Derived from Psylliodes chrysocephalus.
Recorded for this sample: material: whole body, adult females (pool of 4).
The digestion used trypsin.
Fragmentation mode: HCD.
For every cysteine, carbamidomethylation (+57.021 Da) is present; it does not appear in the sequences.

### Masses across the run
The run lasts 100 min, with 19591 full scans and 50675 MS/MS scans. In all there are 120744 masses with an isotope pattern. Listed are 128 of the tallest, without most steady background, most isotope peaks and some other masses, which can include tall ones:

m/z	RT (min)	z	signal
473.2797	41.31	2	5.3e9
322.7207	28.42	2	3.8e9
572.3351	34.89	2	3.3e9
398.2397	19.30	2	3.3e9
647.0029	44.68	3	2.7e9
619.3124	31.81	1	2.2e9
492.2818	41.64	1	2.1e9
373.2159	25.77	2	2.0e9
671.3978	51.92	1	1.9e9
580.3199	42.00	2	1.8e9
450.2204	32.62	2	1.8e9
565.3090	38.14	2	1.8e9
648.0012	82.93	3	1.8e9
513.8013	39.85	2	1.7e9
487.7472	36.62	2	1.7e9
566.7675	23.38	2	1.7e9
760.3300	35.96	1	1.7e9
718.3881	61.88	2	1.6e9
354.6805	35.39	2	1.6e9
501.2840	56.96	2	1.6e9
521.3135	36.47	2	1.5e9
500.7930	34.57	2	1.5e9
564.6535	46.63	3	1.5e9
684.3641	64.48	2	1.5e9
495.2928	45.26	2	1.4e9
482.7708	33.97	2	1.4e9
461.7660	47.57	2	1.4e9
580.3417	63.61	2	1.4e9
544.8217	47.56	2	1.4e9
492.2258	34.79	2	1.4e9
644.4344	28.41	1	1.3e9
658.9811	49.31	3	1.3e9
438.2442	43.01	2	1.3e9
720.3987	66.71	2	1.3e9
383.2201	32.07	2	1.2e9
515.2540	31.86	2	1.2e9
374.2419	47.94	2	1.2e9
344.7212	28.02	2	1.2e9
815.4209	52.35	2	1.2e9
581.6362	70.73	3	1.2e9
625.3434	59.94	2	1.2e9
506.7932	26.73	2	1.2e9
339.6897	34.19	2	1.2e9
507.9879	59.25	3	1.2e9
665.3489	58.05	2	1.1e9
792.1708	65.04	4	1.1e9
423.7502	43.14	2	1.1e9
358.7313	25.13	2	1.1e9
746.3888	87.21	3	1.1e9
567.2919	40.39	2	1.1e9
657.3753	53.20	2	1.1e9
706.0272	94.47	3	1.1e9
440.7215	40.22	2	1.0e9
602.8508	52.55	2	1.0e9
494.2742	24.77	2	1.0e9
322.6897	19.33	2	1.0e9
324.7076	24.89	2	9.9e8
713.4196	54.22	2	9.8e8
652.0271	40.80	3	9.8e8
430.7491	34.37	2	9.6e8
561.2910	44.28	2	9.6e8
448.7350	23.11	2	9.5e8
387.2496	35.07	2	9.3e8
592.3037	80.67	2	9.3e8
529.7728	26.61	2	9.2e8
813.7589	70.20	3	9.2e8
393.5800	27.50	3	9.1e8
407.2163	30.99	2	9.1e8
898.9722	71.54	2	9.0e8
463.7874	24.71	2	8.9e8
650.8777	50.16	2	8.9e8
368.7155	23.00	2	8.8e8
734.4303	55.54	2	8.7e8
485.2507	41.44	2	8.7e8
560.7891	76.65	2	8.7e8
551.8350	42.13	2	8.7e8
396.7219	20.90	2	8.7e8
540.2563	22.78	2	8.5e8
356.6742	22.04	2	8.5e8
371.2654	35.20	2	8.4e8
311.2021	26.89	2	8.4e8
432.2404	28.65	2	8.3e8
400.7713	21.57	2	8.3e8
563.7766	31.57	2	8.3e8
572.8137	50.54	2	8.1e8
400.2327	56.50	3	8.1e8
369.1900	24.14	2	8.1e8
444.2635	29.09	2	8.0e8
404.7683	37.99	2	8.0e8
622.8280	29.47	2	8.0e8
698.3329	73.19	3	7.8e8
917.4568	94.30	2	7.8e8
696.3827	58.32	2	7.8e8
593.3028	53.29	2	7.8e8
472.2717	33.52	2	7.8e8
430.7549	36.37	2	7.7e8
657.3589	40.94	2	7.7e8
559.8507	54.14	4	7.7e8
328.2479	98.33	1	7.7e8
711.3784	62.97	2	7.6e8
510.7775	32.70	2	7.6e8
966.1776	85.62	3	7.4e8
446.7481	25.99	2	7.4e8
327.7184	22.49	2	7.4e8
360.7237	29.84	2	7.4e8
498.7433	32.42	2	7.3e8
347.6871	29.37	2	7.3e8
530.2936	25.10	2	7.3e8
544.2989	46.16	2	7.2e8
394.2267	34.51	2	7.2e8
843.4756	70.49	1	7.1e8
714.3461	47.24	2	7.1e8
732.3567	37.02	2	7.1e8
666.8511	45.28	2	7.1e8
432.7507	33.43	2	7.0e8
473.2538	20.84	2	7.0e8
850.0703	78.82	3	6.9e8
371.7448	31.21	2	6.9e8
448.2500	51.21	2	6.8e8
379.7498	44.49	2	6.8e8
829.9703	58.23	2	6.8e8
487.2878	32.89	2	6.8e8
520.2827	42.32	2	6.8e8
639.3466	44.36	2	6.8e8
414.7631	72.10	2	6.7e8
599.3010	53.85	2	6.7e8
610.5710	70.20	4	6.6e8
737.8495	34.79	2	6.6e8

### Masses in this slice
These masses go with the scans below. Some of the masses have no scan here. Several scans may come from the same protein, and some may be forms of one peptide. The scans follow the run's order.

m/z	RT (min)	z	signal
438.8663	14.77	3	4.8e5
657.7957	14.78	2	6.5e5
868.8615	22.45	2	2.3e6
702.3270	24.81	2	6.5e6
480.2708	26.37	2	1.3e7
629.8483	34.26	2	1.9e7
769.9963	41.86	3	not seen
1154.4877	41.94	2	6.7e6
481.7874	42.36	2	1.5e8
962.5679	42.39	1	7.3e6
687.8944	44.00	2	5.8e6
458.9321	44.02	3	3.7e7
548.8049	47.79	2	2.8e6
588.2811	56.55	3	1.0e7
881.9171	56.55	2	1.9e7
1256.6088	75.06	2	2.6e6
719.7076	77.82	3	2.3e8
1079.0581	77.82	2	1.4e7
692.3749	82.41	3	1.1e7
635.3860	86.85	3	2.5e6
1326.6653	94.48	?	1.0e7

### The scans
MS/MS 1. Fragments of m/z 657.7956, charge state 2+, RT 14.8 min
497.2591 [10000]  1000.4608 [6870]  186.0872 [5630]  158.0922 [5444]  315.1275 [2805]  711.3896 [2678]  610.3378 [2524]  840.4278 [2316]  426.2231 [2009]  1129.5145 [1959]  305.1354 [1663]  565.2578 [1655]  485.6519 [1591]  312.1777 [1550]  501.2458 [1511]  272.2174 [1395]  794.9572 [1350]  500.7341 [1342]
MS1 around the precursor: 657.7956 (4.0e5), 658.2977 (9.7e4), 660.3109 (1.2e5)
What each peak is: 497.2591 [y4]; 1000.4608 [y8]; 186.0872 [b2]; 158.0922 [a2]; 315.1275 [b3]; 711.3896 [y6]; 610.3378 [y5]; 840.4278 [y7]; 426.2231 [y3]; 1129.5145 [y9]; 565.2578 [y9++]; 312.1777 [y2]; 500.7341 [y8++]
Proposed peptide: NAECETIANHR
ID confidence: firm
Close rivals: none
Source protein: EGF-like domain-containing protein (PSYICH_LOCUS3499, A0A9P0G6Z4)

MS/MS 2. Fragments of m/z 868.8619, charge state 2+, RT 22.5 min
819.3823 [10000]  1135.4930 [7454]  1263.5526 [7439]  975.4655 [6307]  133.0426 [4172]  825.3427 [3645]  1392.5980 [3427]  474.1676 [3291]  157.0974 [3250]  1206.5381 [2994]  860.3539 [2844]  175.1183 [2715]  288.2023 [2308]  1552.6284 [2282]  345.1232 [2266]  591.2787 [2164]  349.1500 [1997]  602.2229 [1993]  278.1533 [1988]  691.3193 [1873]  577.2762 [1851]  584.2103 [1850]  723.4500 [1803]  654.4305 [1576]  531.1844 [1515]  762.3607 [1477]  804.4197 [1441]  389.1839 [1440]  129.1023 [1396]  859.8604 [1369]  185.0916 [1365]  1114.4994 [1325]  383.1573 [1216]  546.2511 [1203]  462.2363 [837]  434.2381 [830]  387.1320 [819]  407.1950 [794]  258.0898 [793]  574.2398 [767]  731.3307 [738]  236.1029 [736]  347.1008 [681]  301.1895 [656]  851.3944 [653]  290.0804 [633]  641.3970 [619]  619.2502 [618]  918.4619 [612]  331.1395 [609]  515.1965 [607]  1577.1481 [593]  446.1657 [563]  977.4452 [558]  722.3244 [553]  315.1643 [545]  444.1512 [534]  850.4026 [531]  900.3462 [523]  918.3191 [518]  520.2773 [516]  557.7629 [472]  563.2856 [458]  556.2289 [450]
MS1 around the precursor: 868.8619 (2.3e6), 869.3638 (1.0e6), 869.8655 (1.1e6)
What each peak is: 819.3823 [y7]; 1135.4930 [y10]; 1263.5526 [y12]; 975.4655 [y9]; 133.0426 [immonium C(cam)]; 825.3427 [y15++]; 1392.5980 [y13]; 474.1676 [b4]; 157.0974 [a2]; 1206.5381 [y11]; 860.3539 [p-NH3++]; 175.1183 [y1]; 288.2023 [y2]; 1552.6284 [y14]; 345.1232 [b3]; 602.2229 [b6]; 691.3193 [y5]; 577.2762 [y4]; 584.2103 [b6-H2O]; 531.1844 [b5]; 762.3607 [y6]; 859.8604 [p-H2O++]; 185.0916 [b2]; 387.1320 [internal PCE]; 258.0898 [internal PC]; 347.1008 [internal CEG]; 290.0804 [internal CE]; 444.1512 [internal PCEG]; 900.3462 [b9-H2O]
Proposed peptide: SPCEGACGVGANCELR
ID confidence: firm
Close rivals: none
Source protein: EGF-like domain-containing protein (PSYICH_LOCUS3499, A0A9P0G6Z4)

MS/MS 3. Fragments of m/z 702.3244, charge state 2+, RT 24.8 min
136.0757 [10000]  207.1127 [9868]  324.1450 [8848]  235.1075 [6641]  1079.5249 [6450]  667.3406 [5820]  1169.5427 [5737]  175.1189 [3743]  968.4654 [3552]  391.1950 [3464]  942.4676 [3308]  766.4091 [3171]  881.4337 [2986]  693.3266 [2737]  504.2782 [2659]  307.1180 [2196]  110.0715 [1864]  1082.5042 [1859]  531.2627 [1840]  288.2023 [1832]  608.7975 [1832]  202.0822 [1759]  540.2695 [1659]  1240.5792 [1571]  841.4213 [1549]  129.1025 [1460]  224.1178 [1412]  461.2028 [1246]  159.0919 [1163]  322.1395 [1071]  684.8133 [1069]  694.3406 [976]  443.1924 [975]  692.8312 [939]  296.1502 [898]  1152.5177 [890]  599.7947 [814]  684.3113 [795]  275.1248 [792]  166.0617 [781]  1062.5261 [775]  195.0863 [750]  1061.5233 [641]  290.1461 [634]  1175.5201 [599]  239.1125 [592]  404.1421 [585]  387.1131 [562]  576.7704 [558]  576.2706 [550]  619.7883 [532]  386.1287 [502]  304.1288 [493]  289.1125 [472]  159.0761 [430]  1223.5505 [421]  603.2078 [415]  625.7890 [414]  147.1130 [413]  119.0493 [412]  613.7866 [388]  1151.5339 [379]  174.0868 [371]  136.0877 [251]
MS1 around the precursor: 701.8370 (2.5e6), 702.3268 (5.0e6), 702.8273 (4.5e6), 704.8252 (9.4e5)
What each peak is: 136.0757 [immonium Y]; 207.1127 [a2]; 235.1075 [b2]; 667.3406 [y5]; 1169.5427 [y10]; 175.1189 [y1]; 968.4654 [y8]; 391.1950 [y3]; 766.4091 [y6]; 881.4337 [y7]; 693.3266 [p-H2O++]; 504.2782 [y4]; 1082.5042 [y9]; 202.0822 [internal SN]; 1240.5792 [y11]; 322.1395 [b3]; 1152.5177 [y10-NH3]; 290.1461 [y2]; 404.1421 [internal SNSD]; 576.7704 [y10-H2O++ 13C]; 576.2706 [y10-H2O++]; 304.1288 [b3-H2O]; 289.1125 [internal SNS]; 159.0761 [internal AS]; 1223.5505 [y11-NH3]; 1151.5339 [y10-H2O]; 174.0868 [internal SN-CO]
Proposed peptide: YASNSDVYITDR
ID confidence: firm
Close rivals: none
Source protein: EGF-like domain-containing protein (PSYICH_LOCUS3499, A0A9P0G6Z4)

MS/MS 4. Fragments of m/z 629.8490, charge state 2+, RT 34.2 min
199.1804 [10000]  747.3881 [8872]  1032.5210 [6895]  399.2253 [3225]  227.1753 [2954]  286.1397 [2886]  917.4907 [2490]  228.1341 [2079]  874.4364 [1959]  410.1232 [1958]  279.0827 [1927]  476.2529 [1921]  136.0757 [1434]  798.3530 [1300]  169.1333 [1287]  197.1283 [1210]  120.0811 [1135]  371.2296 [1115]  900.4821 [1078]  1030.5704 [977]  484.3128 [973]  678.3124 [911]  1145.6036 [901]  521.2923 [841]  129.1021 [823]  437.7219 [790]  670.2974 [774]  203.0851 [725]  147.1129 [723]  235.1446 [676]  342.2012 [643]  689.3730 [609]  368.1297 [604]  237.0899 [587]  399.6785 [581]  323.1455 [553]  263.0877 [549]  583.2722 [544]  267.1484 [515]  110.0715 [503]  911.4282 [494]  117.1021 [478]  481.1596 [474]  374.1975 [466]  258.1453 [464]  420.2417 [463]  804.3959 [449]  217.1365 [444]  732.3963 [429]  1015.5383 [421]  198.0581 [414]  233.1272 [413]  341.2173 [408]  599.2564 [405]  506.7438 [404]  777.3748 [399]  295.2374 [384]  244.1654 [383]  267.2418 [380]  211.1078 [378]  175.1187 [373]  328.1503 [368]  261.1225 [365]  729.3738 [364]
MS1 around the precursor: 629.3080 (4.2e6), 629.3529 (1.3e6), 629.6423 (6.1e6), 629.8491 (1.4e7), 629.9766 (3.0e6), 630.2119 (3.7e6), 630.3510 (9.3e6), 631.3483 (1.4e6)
What each peak is: 199.1804 [a2]; 747.3881 [y7]; 1032.5210 [y10]; 399.2253 [b4]; 227.1753 [b2]; 286.1397 [internal IDG]; 917.4907 [y9]; 371.2296 [a4]; 1145.6036 [y11]; 521.2923 [y5]; 129.1021 [y1-H2O]; 147.1129 [y1]; 342.2012 [b3]; 374.1975 [y7++]; 420.2417 [y4]; 328.1503 [internal PET]; 729.3738 [y7-H2O]
Proposed peptide: IIDGLPETSSVK
ID confidence: firm
Close rivals: none
Source protein: Uncharacterized protein (PSYICH_LOCUS6832, A0A9P0G8M6)
Probable second peptide in the scan: NAHFEAQLTPVSDPTMK (3+), giving 323.1455 [b3]; 476.2529 [y4]; 599.2564 [b5]; 670.2974 [b6]; 678.3124 [y6]; 798.3530 [b7]; 874.4364 [y8]

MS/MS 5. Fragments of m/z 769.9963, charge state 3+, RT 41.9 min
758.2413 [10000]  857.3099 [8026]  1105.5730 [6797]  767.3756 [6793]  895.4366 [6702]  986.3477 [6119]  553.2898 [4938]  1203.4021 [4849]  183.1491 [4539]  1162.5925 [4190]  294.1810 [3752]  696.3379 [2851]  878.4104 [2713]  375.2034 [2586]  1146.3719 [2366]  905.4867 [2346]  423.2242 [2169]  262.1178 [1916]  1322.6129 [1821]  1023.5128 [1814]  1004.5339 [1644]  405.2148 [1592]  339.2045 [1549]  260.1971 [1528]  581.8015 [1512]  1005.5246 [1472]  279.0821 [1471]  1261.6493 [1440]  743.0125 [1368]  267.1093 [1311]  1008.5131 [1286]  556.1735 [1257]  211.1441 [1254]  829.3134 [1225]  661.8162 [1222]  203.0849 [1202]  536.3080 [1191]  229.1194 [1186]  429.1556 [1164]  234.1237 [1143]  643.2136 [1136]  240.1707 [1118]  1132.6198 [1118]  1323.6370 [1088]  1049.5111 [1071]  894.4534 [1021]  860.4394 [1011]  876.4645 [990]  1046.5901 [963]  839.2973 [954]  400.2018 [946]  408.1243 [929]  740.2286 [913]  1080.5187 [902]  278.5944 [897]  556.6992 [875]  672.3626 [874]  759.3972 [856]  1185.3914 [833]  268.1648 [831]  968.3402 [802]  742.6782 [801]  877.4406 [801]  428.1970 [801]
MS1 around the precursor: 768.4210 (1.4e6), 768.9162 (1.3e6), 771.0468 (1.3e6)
What each peak is: 758.2413 [b6]; 857.3099 [b7]; 1105.5730 [y9]; 767.3756 [y6]; 895.4366 [y7]; 986.3477 [b8]; 553.2898 [y9++]; 1203.4021 [b10]; 183.1491 [internal PI-CO]; 1162.5925 [y10]; 294.1810 [y2]; 696.3379 [y5]; 878.4104 [y7-NH3]; 1146.3719 [b9]; 423.2242 [y3]; 1322.6129 [y11]; 405.2148 [y3-H2O]; 339.2045 [internal PIQ]; 581.8015 [y10++]; 267.1093 [b2]; 1008.5131 [y8]; 211.1441 [internal PI]; 829.3134 [a7]; 661.8162 [y11++]; 536.3080 [y4]; 229.1194 [internal VE]; 429.1556 [b7++]; 643.2136 [b5]; 839.2973 [b7-H2O]; 740.2286 [b6-H2O]; 278.5944 [b4++]; 1185.3914 [b10-H2O]; 268.1648 [internal GPI]; 968.3402 [b8-H2O]; 428.1970 [internal CGPI]
Proposed peptide: HECESDVECGPIQACIEFK
ID confidence: firm
Close rivals: none
Source protein: EGF-like domain-containing protein (PSYICH_LOCUS3499, A0A9P0G6Z4)

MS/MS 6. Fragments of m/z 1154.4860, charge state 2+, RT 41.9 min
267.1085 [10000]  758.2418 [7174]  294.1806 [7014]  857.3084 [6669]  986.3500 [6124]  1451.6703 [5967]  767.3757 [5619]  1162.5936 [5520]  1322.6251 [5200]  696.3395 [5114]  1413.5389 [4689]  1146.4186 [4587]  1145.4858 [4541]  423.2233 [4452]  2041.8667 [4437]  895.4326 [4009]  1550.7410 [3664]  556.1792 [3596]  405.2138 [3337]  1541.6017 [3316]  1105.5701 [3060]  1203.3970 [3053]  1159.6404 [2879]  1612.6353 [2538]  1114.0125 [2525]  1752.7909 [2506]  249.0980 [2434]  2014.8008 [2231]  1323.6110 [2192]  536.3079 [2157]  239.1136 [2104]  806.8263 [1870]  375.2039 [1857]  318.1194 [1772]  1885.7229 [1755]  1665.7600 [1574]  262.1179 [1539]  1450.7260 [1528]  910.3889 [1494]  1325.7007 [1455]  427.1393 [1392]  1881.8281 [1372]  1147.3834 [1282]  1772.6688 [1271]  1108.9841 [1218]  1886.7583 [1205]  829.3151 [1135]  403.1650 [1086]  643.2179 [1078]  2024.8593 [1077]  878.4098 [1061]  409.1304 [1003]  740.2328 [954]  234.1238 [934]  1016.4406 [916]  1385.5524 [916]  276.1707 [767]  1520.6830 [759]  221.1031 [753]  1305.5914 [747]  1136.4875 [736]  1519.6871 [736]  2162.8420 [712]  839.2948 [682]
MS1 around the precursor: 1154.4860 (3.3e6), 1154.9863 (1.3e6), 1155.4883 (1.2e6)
Same neutral mass as scan 5, at another charge and at about the same time. Shared peaks include scan 5's y3, y4, y5, y6, y7, y9, y10 and y11.
What each peak is: 267.1085 [b2]; 758.2418 [b6]; 294.1806 [y2]; 857.3084 [b7]; 986.3500 [b8]; 1451.6703 [y12]; 767.3757 [y6]; 1162.5936 [y10]; 1322.6251 [y11]; 696.3395 [y5]; 1413.5389 [b12]; 1145.4858 [p-H2O++]; 423.2233 [y3]; 2041.8667 [y17]; 895.4326 [y7]; 1550.7410 [y13]; 556.1792 [b4]; 405.2138 [y3-H2O]; 1541.6017 [b13]; 1105.5701 [y9]; 1203.3970 [b10]; 1612.6353 [b14]; 1752.7909 [y15]; 249.0980 [b2-H2O]; 2014.8008 [b17]; 536.3079 [y4]; 239.1136 [a2]; 806.8263 [b14++]; 1665.7600 [y14]; 427.1393 [b3]; 1881.8281 [y16]; 1772.6688 [b15]; 829.3151 [a7]; 403.1650 [internal CIE]; 643.2179 [b5]; 878.4098 [y7-NH3]; 409.1304 [b3-H2O]; 740.2328 [b6-H2O]; 1385.5524 [a12]; 276.1707 [y2-H2O]; 1305.5914 [y11-NH3]; 839.2948 [b7-H2O]
Proposed peptide: HECESDVECGPIQACIEFK
ID confidence: firm
Close rivals: none
Source protein: EGF-like domain-containing protein (PSYICH_LOCUS3499, A0A9P0G6Z4)

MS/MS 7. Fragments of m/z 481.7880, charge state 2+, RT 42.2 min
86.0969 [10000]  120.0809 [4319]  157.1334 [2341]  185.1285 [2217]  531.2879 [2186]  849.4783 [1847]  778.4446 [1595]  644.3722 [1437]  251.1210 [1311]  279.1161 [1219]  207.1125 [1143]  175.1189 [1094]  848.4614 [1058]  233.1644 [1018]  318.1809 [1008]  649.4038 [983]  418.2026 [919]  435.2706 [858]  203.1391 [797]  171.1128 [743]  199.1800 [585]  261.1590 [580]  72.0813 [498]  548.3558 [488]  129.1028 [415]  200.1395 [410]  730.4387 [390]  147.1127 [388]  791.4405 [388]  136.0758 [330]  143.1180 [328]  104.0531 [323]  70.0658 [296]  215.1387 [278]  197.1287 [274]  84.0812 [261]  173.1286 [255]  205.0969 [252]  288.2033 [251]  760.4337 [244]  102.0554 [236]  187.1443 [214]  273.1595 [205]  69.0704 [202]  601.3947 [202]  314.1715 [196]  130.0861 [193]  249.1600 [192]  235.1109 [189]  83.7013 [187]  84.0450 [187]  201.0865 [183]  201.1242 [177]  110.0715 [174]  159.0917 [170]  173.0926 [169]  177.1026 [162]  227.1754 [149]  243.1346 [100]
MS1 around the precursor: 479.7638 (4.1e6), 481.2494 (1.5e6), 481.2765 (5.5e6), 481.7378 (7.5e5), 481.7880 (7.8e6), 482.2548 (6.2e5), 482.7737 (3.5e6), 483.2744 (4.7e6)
What each peak is: 86.0969 [immonium L/I]; 120.0809 [immonium F]; 157.1334 [a2]; 185.1285 [b2]; 849.4783 [y7]; 778.4446 [y6]; 175.1189 [y1]; 233.1644 [internal IF-CO]; 649.4038 [y5]; 435.2706 [y3]; 261.1590 [internal IF]; 548.3558 [y4]; 215.1387 [internal TI]; 197.1287 [internal TI-H2O]; 288.2033 [y2]; 760.4337 [y6-H2O]; 102.0554 [immonium E]; 187.1443 [internal TI-CO]; 314.1715 [b3]; 84.0450 [immonium E-H2O]; 201.0865 [internal AE]; 173.0926 [internal AE-CO]
Proposed peptide: IAETIFLR
ID confidence: firm
Close rivals: none
Source protein: Uncharacterized protein (PSYICH_LOCUS6832, A0A9P0G8M6)

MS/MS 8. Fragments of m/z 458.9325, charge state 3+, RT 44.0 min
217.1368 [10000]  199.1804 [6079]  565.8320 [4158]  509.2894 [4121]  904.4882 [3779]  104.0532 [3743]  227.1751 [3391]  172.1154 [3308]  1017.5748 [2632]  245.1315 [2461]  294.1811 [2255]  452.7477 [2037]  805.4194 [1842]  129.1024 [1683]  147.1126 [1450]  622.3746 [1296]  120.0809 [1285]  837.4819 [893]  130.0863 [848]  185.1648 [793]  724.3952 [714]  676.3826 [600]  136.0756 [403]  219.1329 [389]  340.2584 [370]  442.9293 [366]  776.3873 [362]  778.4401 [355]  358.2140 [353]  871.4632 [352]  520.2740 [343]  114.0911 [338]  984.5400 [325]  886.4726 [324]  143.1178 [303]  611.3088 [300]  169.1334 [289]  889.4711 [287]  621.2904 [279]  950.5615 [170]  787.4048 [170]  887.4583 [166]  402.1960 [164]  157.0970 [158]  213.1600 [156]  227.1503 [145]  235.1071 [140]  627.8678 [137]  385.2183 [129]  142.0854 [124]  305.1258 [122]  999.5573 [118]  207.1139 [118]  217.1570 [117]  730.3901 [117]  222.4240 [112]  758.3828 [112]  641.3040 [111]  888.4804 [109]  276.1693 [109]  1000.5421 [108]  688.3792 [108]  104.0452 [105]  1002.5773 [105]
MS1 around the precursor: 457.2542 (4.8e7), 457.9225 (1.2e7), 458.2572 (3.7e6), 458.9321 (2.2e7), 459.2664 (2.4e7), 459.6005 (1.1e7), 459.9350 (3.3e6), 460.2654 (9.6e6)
What each peak is: 217.1368 [a2]; 199.1804 [internal LI-CO]; 565.8320 [y9++]; 509.2894 [y8++]; 904.4882 [y7]; 104.0532 [immonium M]; 227.1751 [internal LI]; 1017.5748 [y8]; 245.1315 [b2]; 294.1811 [y2]; 452.7477 [y7++]; 805.4194 [y6]; 129.1024 [y1-H2O]; 147.1126 [y1]; 622.3746 [y10++]; 120.0809 [immonium F]; 130.0863 [y1-NH3]; 185.1648 [internal LV-CO]; 676.3826 [y5]; 340.2584 [internal LIL]; 358.2140 [b3]; 520.2740 [y4]; 886.4726 [y7-H2O]; 787.4048 [y6-H2O]; 887.4583 [y7-NH3]; 213.1600 [internal LV]; 385.2183 [internal VER]; 999.5573 [y8-H2O]; 276.1693 [y2-H2O]; 1000.5421 [y8-NH3]
Proposed peptide: MLILVERPEFK
ID confidence: firm
Close rivals: none
Source protein: Uncharacterized protein (PSYICH_LOCUS6832, A0A9P0G8M6)

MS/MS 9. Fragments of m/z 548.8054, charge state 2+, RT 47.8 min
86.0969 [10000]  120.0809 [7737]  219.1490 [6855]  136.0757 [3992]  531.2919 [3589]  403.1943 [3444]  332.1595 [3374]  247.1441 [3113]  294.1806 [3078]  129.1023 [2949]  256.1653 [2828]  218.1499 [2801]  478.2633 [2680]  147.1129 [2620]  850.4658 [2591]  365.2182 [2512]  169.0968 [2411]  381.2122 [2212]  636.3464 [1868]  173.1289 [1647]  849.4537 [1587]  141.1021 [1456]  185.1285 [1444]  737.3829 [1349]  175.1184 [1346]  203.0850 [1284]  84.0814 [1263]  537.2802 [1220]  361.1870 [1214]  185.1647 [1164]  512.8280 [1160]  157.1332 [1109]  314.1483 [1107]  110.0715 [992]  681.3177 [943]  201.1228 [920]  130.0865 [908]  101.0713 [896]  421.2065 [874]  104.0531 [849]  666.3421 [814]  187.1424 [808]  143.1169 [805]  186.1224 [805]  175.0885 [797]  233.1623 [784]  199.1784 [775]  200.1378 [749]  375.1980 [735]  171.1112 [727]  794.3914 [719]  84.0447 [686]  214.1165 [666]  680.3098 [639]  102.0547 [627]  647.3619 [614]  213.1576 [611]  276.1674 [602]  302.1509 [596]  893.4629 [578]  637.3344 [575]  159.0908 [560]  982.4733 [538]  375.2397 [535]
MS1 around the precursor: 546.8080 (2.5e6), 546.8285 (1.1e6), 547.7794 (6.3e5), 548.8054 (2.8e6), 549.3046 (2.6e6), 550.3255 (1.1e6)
What each peak is: 86.0969 [immonium L/I]; 120.0809 [immonium F]; 219.1490 [a2]; 136.0757 [immonium Y]; 247.1441 [b2]; 129.1023 [y1-H2O]; 147.1129 [y1]; 850.4658 [y7]; 737.3829 [y6]; 84.0814 [immonium K-NH3]; 130.0865 [y1-NH3]; 101.0713 [immonium Q]; 666.3421 [y5]; 84.0447 [immonium Q-NH3]
Proposed peptide: FVIALQDYK
ID confidence: firm
Close rivals: none
Source protein: Myosin-VIIa (PSYICH_LOCUS3603, A0A9P0CMA8)

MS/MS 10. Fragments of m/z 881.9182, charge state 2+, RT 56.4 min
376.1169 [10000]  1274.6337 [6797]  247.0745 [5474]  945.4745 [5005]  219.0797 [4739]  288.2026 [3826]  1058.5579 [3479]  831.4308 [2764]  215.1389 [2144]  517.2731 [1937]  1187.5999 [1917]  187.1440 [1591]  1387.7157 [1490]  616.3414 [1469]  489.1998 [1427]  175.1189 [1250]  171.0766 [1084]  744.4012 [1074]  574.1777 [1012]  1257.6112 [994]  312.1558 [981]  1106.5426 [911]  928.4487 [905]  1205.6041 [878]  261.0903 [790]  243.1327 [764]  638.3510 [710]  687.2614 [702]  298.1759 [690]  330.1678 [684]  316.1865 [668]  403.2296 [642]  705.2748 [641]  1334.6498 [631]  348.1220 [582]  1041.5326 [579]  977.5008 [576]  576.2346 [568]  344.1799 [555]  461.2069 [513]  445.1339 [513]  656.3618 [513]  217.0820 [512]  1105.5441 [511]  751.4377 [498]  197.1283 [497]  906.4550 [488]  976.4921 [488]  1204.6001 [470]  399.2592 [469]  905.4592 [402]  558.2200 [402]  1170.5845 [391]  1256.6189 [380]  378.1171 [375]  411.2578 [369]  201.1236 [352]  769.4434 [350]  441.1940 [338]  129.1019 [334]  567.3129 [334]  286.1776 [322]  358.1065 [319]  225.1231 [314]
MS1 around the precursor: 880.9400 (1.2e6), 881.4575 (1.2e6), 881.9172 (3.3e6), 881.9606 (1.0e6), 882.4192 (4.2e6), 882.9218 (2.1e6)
What each peak is: 376.1169 [b3]; 1274.6337 [y11]; 247.0745 [b2]; 945.4745 [y8]; 219.0797 [a2]; 288.2026 [y2]; 1058.5579 [y9]; 831.4308 [y7]; 517.2731 [y4]; 1187.5999 [y10]; 1387.7157 [y12]; 616.3414 [y5]; 489.1998 [b4]; 175.1189 [y1]; 744.4012 [y6]; 1257.6112 [y11-NH3]; 312.1558 [internal EIS-H2O]; 928.4487 [y8-NH3]; 261.0903 [internal ME]; 243.1327 [internal EI]; 687.2614 [b6-H2O]; 330.1678 [internal EIS]; 403.2296 [y3]; 705.2748 [b6]; 348.1220 [a3]; 1041.5326 [y9-NH3]; 576.2346 [b5]; 461.2069 [a4]; 217.0820 [internal SE]; 558.2200 [b5-H2O]; 1170.5845 [y10-NH3]; 1256.6189 [y11-H2O]; 201.1236 [internal IS]; 358.1065 [b3-H2O]; 225.1231 [internal EI-H2O]
Proposed peptide: DMEISELNSQVNDLR
ID confidence: firm
Close rivals: none
Source protein: a variant or close relative of Troponin I (PSYICH_LOCUS2233, A0A9P0G3I4)
Probable second peptide in the scan: TITLEVEASDTIENVK (2+), giving 215.1389 [b2]; 316.1865 [b3]; 905.4592 [y8]; 976.4921 [y9]; 1204.6001 [y11]

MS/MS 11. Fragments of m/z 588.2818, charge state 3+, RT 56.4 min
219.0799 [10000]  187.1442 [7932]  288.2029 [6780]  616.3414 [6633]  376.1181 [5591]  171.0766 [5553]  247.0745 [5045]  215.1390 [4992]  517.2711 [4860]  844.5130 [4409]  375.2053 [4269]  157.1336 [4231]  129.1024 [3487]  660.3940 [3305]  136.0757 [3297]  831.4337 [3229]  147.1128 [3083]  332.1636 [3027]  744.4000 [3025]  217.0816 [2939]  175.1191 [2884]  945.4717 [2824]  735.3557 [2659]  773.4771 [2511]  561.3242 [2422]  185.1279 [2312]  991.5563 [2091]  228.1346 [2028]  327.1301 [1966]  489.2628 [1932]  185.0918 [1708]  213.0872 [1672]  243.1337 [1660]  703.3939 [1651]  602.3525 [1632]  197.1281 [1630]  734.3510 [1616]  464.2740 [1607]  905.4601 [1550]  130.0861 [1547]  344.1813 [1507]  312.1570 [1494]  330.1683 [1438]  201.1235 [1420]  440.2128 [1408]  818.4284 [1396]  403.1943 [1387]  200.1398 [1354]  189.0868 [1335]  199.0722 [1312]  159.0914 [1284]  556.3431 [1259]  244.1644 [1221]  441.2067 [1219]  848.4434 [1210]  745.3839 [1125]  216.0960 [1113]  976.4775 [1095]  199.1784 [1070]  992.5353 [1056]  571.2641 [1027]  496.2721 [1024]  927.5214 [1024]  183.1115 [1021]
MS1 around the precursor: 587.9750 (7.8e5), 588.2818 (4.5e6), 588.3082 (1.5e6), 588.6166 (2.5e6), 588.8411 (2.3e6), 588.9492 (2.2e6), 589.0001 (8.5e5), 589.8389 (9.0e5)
The same neutral mass as scan 10, in a different charge state and at about the same time. Shared peaks include scan 10's b3, y1, y2, y4, y5, y6, y7 and y8.
What each peak is: 219.0799 [a2]; 288.2029 [y2]; 616.3414 [y5]; 376.1181 [b3]; 247.0745 [b2]; 517.2711 [y4]; 831.4337 [y7]; 744.4000 [y6]; 175.1191 [y1]; 945.4717 [y8]; 312.1570 [internal EIS-H2O]; 330.1683 [internal EIS]
Proposed peptide: DMEISELNSQVNDLR
ID confidence: firm
Close rivals: none
Source protein: a variant or close relative of Troponin I (PSYICH_LOCUS2233, A0A9P0G3I4)
Probable second peptide in the scan: ALM(ox)ALVTEALK (2+), giving 147.1128 [y1]; 185.1279 [b2]; 332.1636 [b3]; 561.3242 [y5]; 660.3940 [y6]; 773.4771 [y7]; 844.5130 [y8]; 991.5563 [y9]

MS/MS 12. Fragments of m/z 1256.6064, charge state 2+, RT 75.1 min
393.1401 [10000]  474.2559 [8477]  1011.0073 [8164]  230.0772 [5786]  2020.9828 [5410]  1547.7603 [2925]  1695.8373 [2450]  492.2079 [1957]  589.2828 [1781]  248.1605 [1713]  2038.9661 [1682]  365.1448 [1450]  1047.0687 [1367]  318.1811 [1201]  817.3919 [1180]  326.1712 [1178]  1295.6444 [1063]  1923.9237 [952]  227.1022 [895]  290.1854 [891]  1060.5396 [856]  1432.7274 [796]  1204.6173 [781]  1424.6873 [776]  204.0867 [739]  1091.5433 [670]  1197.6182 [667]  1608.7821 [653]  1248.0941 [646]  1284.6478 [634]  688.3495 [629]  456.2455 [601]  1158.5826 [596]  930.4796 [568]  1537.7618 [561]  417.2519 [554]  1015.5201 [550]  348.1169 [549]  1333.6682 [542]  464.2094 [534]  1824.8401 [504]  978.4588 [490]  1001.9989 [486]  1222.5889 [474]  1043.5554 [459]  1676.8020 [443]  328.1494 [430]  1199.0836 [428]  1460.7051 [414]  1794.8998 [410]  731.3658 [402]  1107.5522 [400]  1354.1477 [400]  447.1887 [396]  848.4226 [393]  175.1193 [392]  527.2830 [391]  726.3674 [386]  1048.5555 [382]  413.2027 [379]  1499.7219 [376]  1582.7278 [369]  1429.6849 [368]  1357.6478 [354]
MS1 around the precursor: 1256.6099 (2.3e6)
What each peak is: 393.1401 [b3]; 474.2559 [y4]; 1011.0073 [y18++]; 230.0772 [b2]; 2020.9828 [y18]; 1695.8373 [b15]; 492.2079 [b4]; 589.2828 [y5]; 248.1605 [y2]; 2038.9661 [b18]; 365.1448 [a3]; 817.3919 [y7]; 326.1712 [internal VPE]; 1295.6444 [y11]; 1923.9237 [b17]; 227.1022 [internal PE]; 1060.5396 [y19++]; 1424.6873 [y12]; 1608.7821 [y14]; 1248.0941 [p-NH3++]; 688.3495 [y6]; 456.2455 [y4-H2O]; 1158.5826 [y10]; 930.4796 [y8]; 1537.7618 [y13]; 464.2094 [a4]; 1824.8401 [b16]; 1001.9989 [y18-H2O++]; 1043.5554 [y9]; 328.1494 [internal PET]; 1199.0836 [y21++]; 1794.8998 [y16]; 848.4226 [b15++]; 413.2027 [internal PEVS]; 1582.7278 [b14]
Proposed peptide: DNYVPEVSALEHDIIEVDPETK
ID confidence: firm
Close rivals: none
Source protein: Small ribosomal subunit protein eS17 (PSYICH_LOCUS2796, A0A9P0CLN7)

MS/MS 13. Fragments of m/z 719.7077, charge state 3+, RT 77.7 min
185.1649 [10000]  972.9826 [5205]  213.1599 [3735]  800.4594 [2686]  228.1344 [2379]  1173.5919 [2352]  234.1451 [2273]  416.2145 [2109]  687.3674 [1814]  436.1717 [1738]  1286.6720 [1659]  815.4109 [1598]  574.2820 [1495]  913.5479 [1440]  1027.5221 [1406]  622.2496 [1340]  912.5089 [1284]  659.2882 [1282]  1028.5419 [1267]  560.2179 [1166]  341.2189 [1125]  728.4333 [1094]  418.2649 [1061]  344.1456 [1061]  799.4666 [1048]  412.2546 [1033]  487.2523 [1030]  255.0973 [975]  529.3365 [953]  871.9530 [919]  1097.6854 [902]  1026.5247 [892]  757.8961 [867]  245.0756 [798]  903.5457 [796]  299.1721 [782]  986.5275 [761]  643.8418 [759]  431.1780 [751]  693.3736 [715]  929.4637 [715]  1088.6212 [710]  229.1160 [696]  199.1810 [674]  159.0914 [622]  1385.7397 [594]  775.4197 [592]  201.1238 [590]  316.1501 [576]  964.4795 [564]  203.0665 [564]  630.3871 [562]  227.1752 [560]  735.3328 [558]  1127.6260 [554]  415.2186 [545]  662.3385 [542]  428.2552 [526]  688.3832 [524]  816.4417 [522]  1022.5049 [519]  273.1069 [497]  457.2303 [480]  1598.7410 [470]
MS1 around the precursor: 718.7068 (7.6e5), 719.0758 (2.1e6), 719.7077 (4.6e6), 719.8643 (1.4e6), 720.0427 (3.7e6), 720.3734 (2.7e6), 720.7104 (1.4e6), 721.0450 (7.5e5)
What each peak is: 185.1649 [a2]; 972.9826 [y17++]; 213.1599 [b2]; 1173.5919 [y10]; 234.1451 [y2]; 1286.6720 [y11]; 815.4109 [y14++]; 418.2649 [y4]; 344.1456 [internal DID]; 871.9530 [y15++]; 1026.5247 [y9]; 757.8961 [y13++]; 245.0756 [internal DE]; 643.8418 [y11++]; 431.1780 [internal SDID]; 693.3736 [y12++]; 929.4637 [y16++]; 229.1160 [internal DI]; 1385.7397 [y12]; 775.4197 [y7]; 201.1238 [y4-NH3++]; 316.1501 [internal SDI]; 203.0665 [internal SD]; 415.2186 [b4]; 662.3385 [y6]; 457.2303 [internal IDEV]
Proposed peptide: LVSDIDEVIFNHLEDAISK
ID confidence: firm
Close rivals: none
Source protein: Uncharacterized protein (PSYICH_LOCUS6832, A0A9P0G8M6)

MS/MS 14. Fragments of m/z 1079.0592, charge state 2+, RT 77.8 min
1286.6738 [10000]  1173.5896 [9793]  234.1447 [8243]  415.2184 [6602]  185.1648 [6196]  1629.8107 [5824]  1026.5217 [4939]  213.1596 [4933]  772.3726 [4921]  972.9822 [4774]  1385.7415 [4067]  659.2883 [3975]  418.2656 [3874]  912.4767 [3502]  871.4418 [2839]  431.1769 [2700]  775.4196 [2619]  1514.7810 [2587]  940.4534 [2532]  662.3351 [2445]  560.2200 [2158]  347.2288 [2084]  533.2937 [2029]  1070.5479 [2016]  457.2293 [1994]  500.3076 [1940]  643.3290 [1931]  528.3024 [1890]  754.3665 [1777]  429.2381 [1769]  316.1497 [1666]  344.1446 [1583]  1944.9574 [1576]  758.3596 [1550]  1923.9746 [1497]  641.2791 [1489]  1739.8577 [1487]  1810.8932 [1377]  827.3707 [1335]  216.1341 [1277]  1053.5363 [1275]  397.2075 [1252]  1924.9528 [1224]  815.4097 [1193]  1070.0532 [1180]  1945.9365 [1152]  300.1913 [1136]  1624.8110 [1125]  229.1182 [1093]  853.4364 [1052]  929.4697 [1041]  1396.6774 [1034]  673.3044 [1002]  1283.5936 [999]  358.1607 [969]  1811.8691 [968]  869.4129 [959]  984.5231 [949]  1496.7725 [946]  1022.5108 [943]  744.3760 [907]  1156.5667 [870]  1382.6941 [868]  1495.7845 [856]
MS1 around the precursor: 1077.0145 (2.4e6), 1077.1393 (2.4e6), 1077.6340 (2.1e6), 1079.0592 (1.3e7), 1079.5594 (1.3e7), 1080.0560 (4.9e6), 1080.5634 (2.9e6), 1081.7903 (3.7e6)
Same neutral mass as scan 13, at another charge and at about the same time. Recurring here: that scan's y7, y9, y10, y11, y12, y14++, y16++ and y17++.
What each peak is: 1286.6738 [y11]; 1173.5896 [y10]; 234.1447 [y2]; 415.2184 [b4]; 185.1648 [a2]; 1629.8107 [y14]; 1026.5217 [y9]; 213.1596 [b2]; 772.3726 [b7]; 972.9822 [y17++]; 1385.7415 [y12]; 418.2656 [y4]; 912.4767 [y8]; 871.4418 [b8]; 431.1769 [internal SDID]; 775.4196 [y7]; 1514.7810 [y13]; 662.3351 [y6]; 347.2288 [y3]; 533.2937 [y5]; 1070.5479 [p-NH3++]; 457.2293 [internal IDEV]; 500.3076 [a5]; 643.3290 [b6]; 528.3024 [b5]; 754.3665 [b7-H2O]; 316.1497 [internal SDI]; 344.1446 [internal DID]; 1944.9574 [y17]; 1923.9746 [b17]; 1739.8577 [b15]; 1810.8932 [b16]; 216.1341 [y2-H2O]; 397.2075 [b4-H2O]; 815.4097 [y14++]; 1070.0532 [p-H2O++]; 300.1913 [b3]; 1624.8110 [b14]; 229.1182 [internal DI]; 853.4364 [b8-H2O]; 929.4697 [y16++]; 358.1607 [internal IDE]; 984.5231 [b9]; 1496.7725 [y13-H2O]; 1022.5108 [y18++]; 744.3760 [a7]; 1156.5667 [y10-NH3]; 1382.6941 [b12]; 1495.7845 [b13]
Proposed peptide: LVSDIDEVIFNHLEDAISK
ID confidence: firm
Close rivals: none
Source protein: Uncharacterized protein (PSYICH_LOCUS6832, A0A9P0G8M6)

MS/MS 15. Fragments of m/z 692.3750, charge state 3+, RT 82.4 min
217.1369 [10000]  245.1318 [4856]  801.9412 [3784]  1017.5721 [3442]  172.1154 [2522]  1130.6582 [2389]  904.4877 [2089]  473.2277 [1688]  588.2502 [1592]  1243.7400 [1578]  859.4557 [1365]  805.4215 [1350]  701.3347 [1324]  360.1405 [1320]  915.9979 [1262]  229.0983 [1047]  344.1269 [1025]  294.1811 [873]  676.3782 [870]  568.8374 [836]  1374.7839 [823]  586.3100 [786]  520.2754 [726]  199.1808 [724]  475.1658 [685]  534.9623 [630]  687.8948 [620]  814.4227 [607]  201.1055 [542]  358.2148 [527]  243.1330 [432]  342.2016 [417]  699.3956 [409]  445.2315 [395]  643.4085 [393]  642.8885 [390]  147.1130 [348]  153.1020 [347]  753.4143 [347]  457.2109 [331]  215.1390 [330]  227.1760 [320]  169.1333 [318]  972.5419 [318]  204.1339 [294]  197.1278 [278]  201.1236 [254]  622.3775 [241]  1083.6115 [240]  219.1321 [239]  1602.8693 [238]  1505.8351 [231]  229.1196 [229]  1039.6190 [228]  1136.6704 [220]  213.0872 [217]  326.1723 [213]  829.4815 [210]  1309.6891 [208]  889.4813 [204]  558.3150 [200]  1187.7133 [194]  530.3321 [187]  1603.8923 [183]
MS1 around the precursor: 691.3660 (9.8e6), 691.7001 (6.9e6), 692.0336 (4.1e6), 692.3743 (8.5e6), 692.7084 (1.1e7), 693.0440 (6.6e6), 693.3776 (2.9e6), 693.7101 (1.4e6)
Relative to scan 8, this peptide measures about 700.33 Da heavier. Shared peaks include scan 8's y1, y2, y4, y5, y6, y7, y8 and y10++. Shifted by that mass, divided by the ion's charge: that scan's y8++ to 859.4557 (y14++ here), y9++ to 915.9979 (y15++ here).
What each peak is: 217.1369 [a2]; 245.1318 [b2]; 801.9412 [y13++]; 1017.5721 [y8]; 1130.6582 [y9]; 904.4877 [y7]; 473.2277 [internal PMML]; 1243.7400 [y10]; 859.4557 [y14++]; 805.4215 [y6]; 701.3347 [b6]; 360.1405 [internal PMM]; 915.9979 [y15++]; 229.0983 [internal PM]; 344.1269 [internal DPM]; 294.1811 [y2]; 676.3782 [y5]; 1374.7839 [y11]; 586.3100 [internal PMMLI]; 520.2754 [y4]; 199.1808 [internal LI-CO]; 475.1658 [internal DPMM]; 687.8948 [y11++]; 201.1055 [internal PM-CO]; 358.2148 [b3]; 342.2016 [internal LID]; 699.3956 [internal PMMLIL]; 147.1130 [y1]; 753.4143 [y12++]; 457.2109 [internal IDPM]; 227.1760 [internal LI]; 972.5419 [y16++]; 201.1236 [internal ID-CO]; 622.3775 [y10++]; 1602.8693 [y13]; 1505.8351 [y12]; 229.1196 [internal ID]; 213.0872 [internal DP]; 326.1723 [internal IDP]
Proposed peptide: MLIDPMMLILVERPEFK
ID confidence: firm
Close rivals: none
Source protein: Uncharacterized protein (PSYICH_LOCUS6832, A0A9P0G8M6)

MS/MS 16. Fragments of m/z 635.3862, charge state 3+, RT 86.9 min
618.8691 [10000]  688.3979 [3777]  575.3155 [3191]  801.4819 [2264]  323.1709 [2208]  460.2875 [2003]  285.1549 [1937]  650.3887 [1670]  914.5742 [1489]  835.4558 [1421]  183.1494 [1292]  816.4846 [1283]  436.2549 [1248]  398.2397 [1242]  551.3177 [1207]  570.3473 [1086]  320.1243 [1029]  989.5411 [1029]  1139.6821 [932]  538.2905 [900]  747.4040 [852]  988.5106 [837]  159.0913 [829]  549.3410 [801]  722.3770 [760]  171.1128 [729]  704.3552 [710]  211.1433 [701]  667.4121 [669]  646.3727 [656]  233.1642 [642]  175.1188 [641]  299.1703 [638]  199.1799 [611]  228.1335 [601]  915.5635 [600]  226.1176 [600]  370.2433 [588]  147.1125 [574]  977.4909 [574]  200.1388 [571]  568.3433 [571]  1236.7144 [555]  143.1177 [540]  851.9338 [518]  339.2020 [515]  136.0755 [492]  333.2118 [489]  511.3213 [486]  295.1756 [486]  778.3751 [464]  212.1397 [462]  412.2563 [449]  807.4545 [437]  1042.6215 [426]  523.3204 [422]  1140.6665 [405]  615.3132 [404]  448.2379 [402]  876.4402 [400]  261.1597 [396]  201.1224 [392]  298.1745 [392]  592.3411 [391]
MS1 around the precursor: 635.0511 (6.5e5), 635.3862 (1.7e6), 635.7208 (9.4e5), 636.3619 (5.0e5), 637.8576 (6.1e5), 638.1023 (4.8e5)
What each peak is: 618.8691 [y11++]; 688.3979 [y6]; 575.3155 [y5]; 801.4819 [y7]; 323.1709 [internal PPQ]; 460.2875 [y4]; 285.1549 [b3]; 650.3887 [b7-NH3]; 914.5742 [y8]; 436.2549 [internal PPQL]; 398.2397 [b4]; 551.3177 [b6-NH3]; 570.3473 [y10++]; 1139.6821 [y10]; 549.3410 [internal PPQLL]; 171.1128 [b2]; 667.4121 [b7]; 175.1188 [y1]; 299.1703 [internal ANL]; 228.1335 [internal NL]; 226.1176 [internal PQ]; 370.2433 [a4]; 200.1388 [internal NL-CO]; 568.3433 [b6]; 1236.7144 [y11]; 143.1177 [a2]; 339.2020 [internal PQL]; 511.3213 [b5]; 412.2563 [internal ANLL]; 1042.6215 [y9]
Proposed peptide: VANLLGVPPQLLIDALTR at M+1
ID confidence: firm
Close rivals: none
Source protein: Myosin-VIIa (PSYICH_LOCUS3603, A0A9P0CMA8)

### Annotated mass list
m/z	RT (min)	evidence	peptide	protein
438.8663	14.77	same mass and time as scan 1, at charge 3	NAECETIANHR	EGF-like domain-containing protein (A0A9P0G6Z4)
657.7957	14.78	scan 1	NAECETIANHR	EGF-like domain-containing protein (A0A9P0G6Z4)
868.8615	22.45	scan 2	SPCEGACGVGANCELR	EGF-like domain-containing protein (A0A9P0G6Z4)
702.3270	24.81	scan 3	YASNSDVYITDR	EGF-like domain-containing protein (A0A9P0G6Z4)
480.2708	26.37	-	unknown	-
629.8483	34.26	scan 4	IIDGLPETSSVK	Uncharacterized protein (A0A9P0G8M6)
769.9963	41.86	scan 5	HECESDVECGPIQACIEFK	EGF-like domain-containing protein (A0A9P0G6Z4)
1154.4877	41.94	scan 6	HECESDVECGPIQACIEFK	EGF-like domain-containing protein (A0A9P0G6Z4)
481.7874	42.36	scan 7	IAETIFLR	Uncharacterized protein (A0A9P0G8M6)
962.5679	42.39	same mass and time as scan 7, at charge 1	IAETIFLR	Uncharacterized protein (A0A9P0G8M6)
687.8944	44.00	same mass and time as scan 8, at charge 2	MLILVERPEFK	Uncharacterized protein (A0A9P0G8M6)
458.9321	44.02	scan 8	MLILVERPEFK	Uncharacterized protein (A0A9P0G8M6)
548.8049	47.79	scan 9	FVIALQDYK	Myosin-VIIa (A0A9P0CMA8)
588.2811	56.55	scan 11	DMEISELNSQVNDLR	a variant or close relative of Troponin I (A0A9P0G3I4)
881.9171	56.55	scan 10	DMEISELNSQVNDLR	a variant or close relative of Troponin I (A0A9P0G3I4)
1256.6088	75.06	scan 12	DNYVPEVSALEHDIIEVDPETK	Small ribosomal subunit protein eS17 (A0A9P0CLN7)
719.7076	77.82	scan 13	LVSDIDEVIFNHLEDAISK	Uncharacterized protein (A0A9P0G8M6)
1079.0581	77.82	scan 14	LVSDIDEVIFNHLEDAISK	Uncharacterized protein (A0A9P0G8M6)
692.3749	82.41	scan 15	MLIDPMMLILVERPEFK	Uncharacterized protein (A0A9P0G8M6)
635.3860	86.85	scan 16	VANLLGVPPQLLIDALTR at M+1	Myosin-VIIa (A0A9P0CMA8)
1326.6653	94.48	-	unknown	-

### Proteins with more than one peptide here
- Scans 1, 2, 3, 5 and 6: 4 peptides of EGF-like domain-containing protein (PSYICH_LOCUS3499, A0A9P0G6Z4). These scans cover residues 51-62, 222-240, 252-262 and 303-318 of its 461 residues.
- Scans 4, 7, 8, 13, 14 and 15: 5 peptides of Uncharacterized protein (PSYICH_LOCUS6832, A0A9P0G8M6). These scans cover residues 44-80 and 86-104 of its 152 residues.
- Scans 9 and 16: 2 peptides of Myosin-VIIa (PSYICH_LOCUS3603, A0A9P0CMA8). These scans cover residues 353-370 and 1558-1566 of its 2165 residues.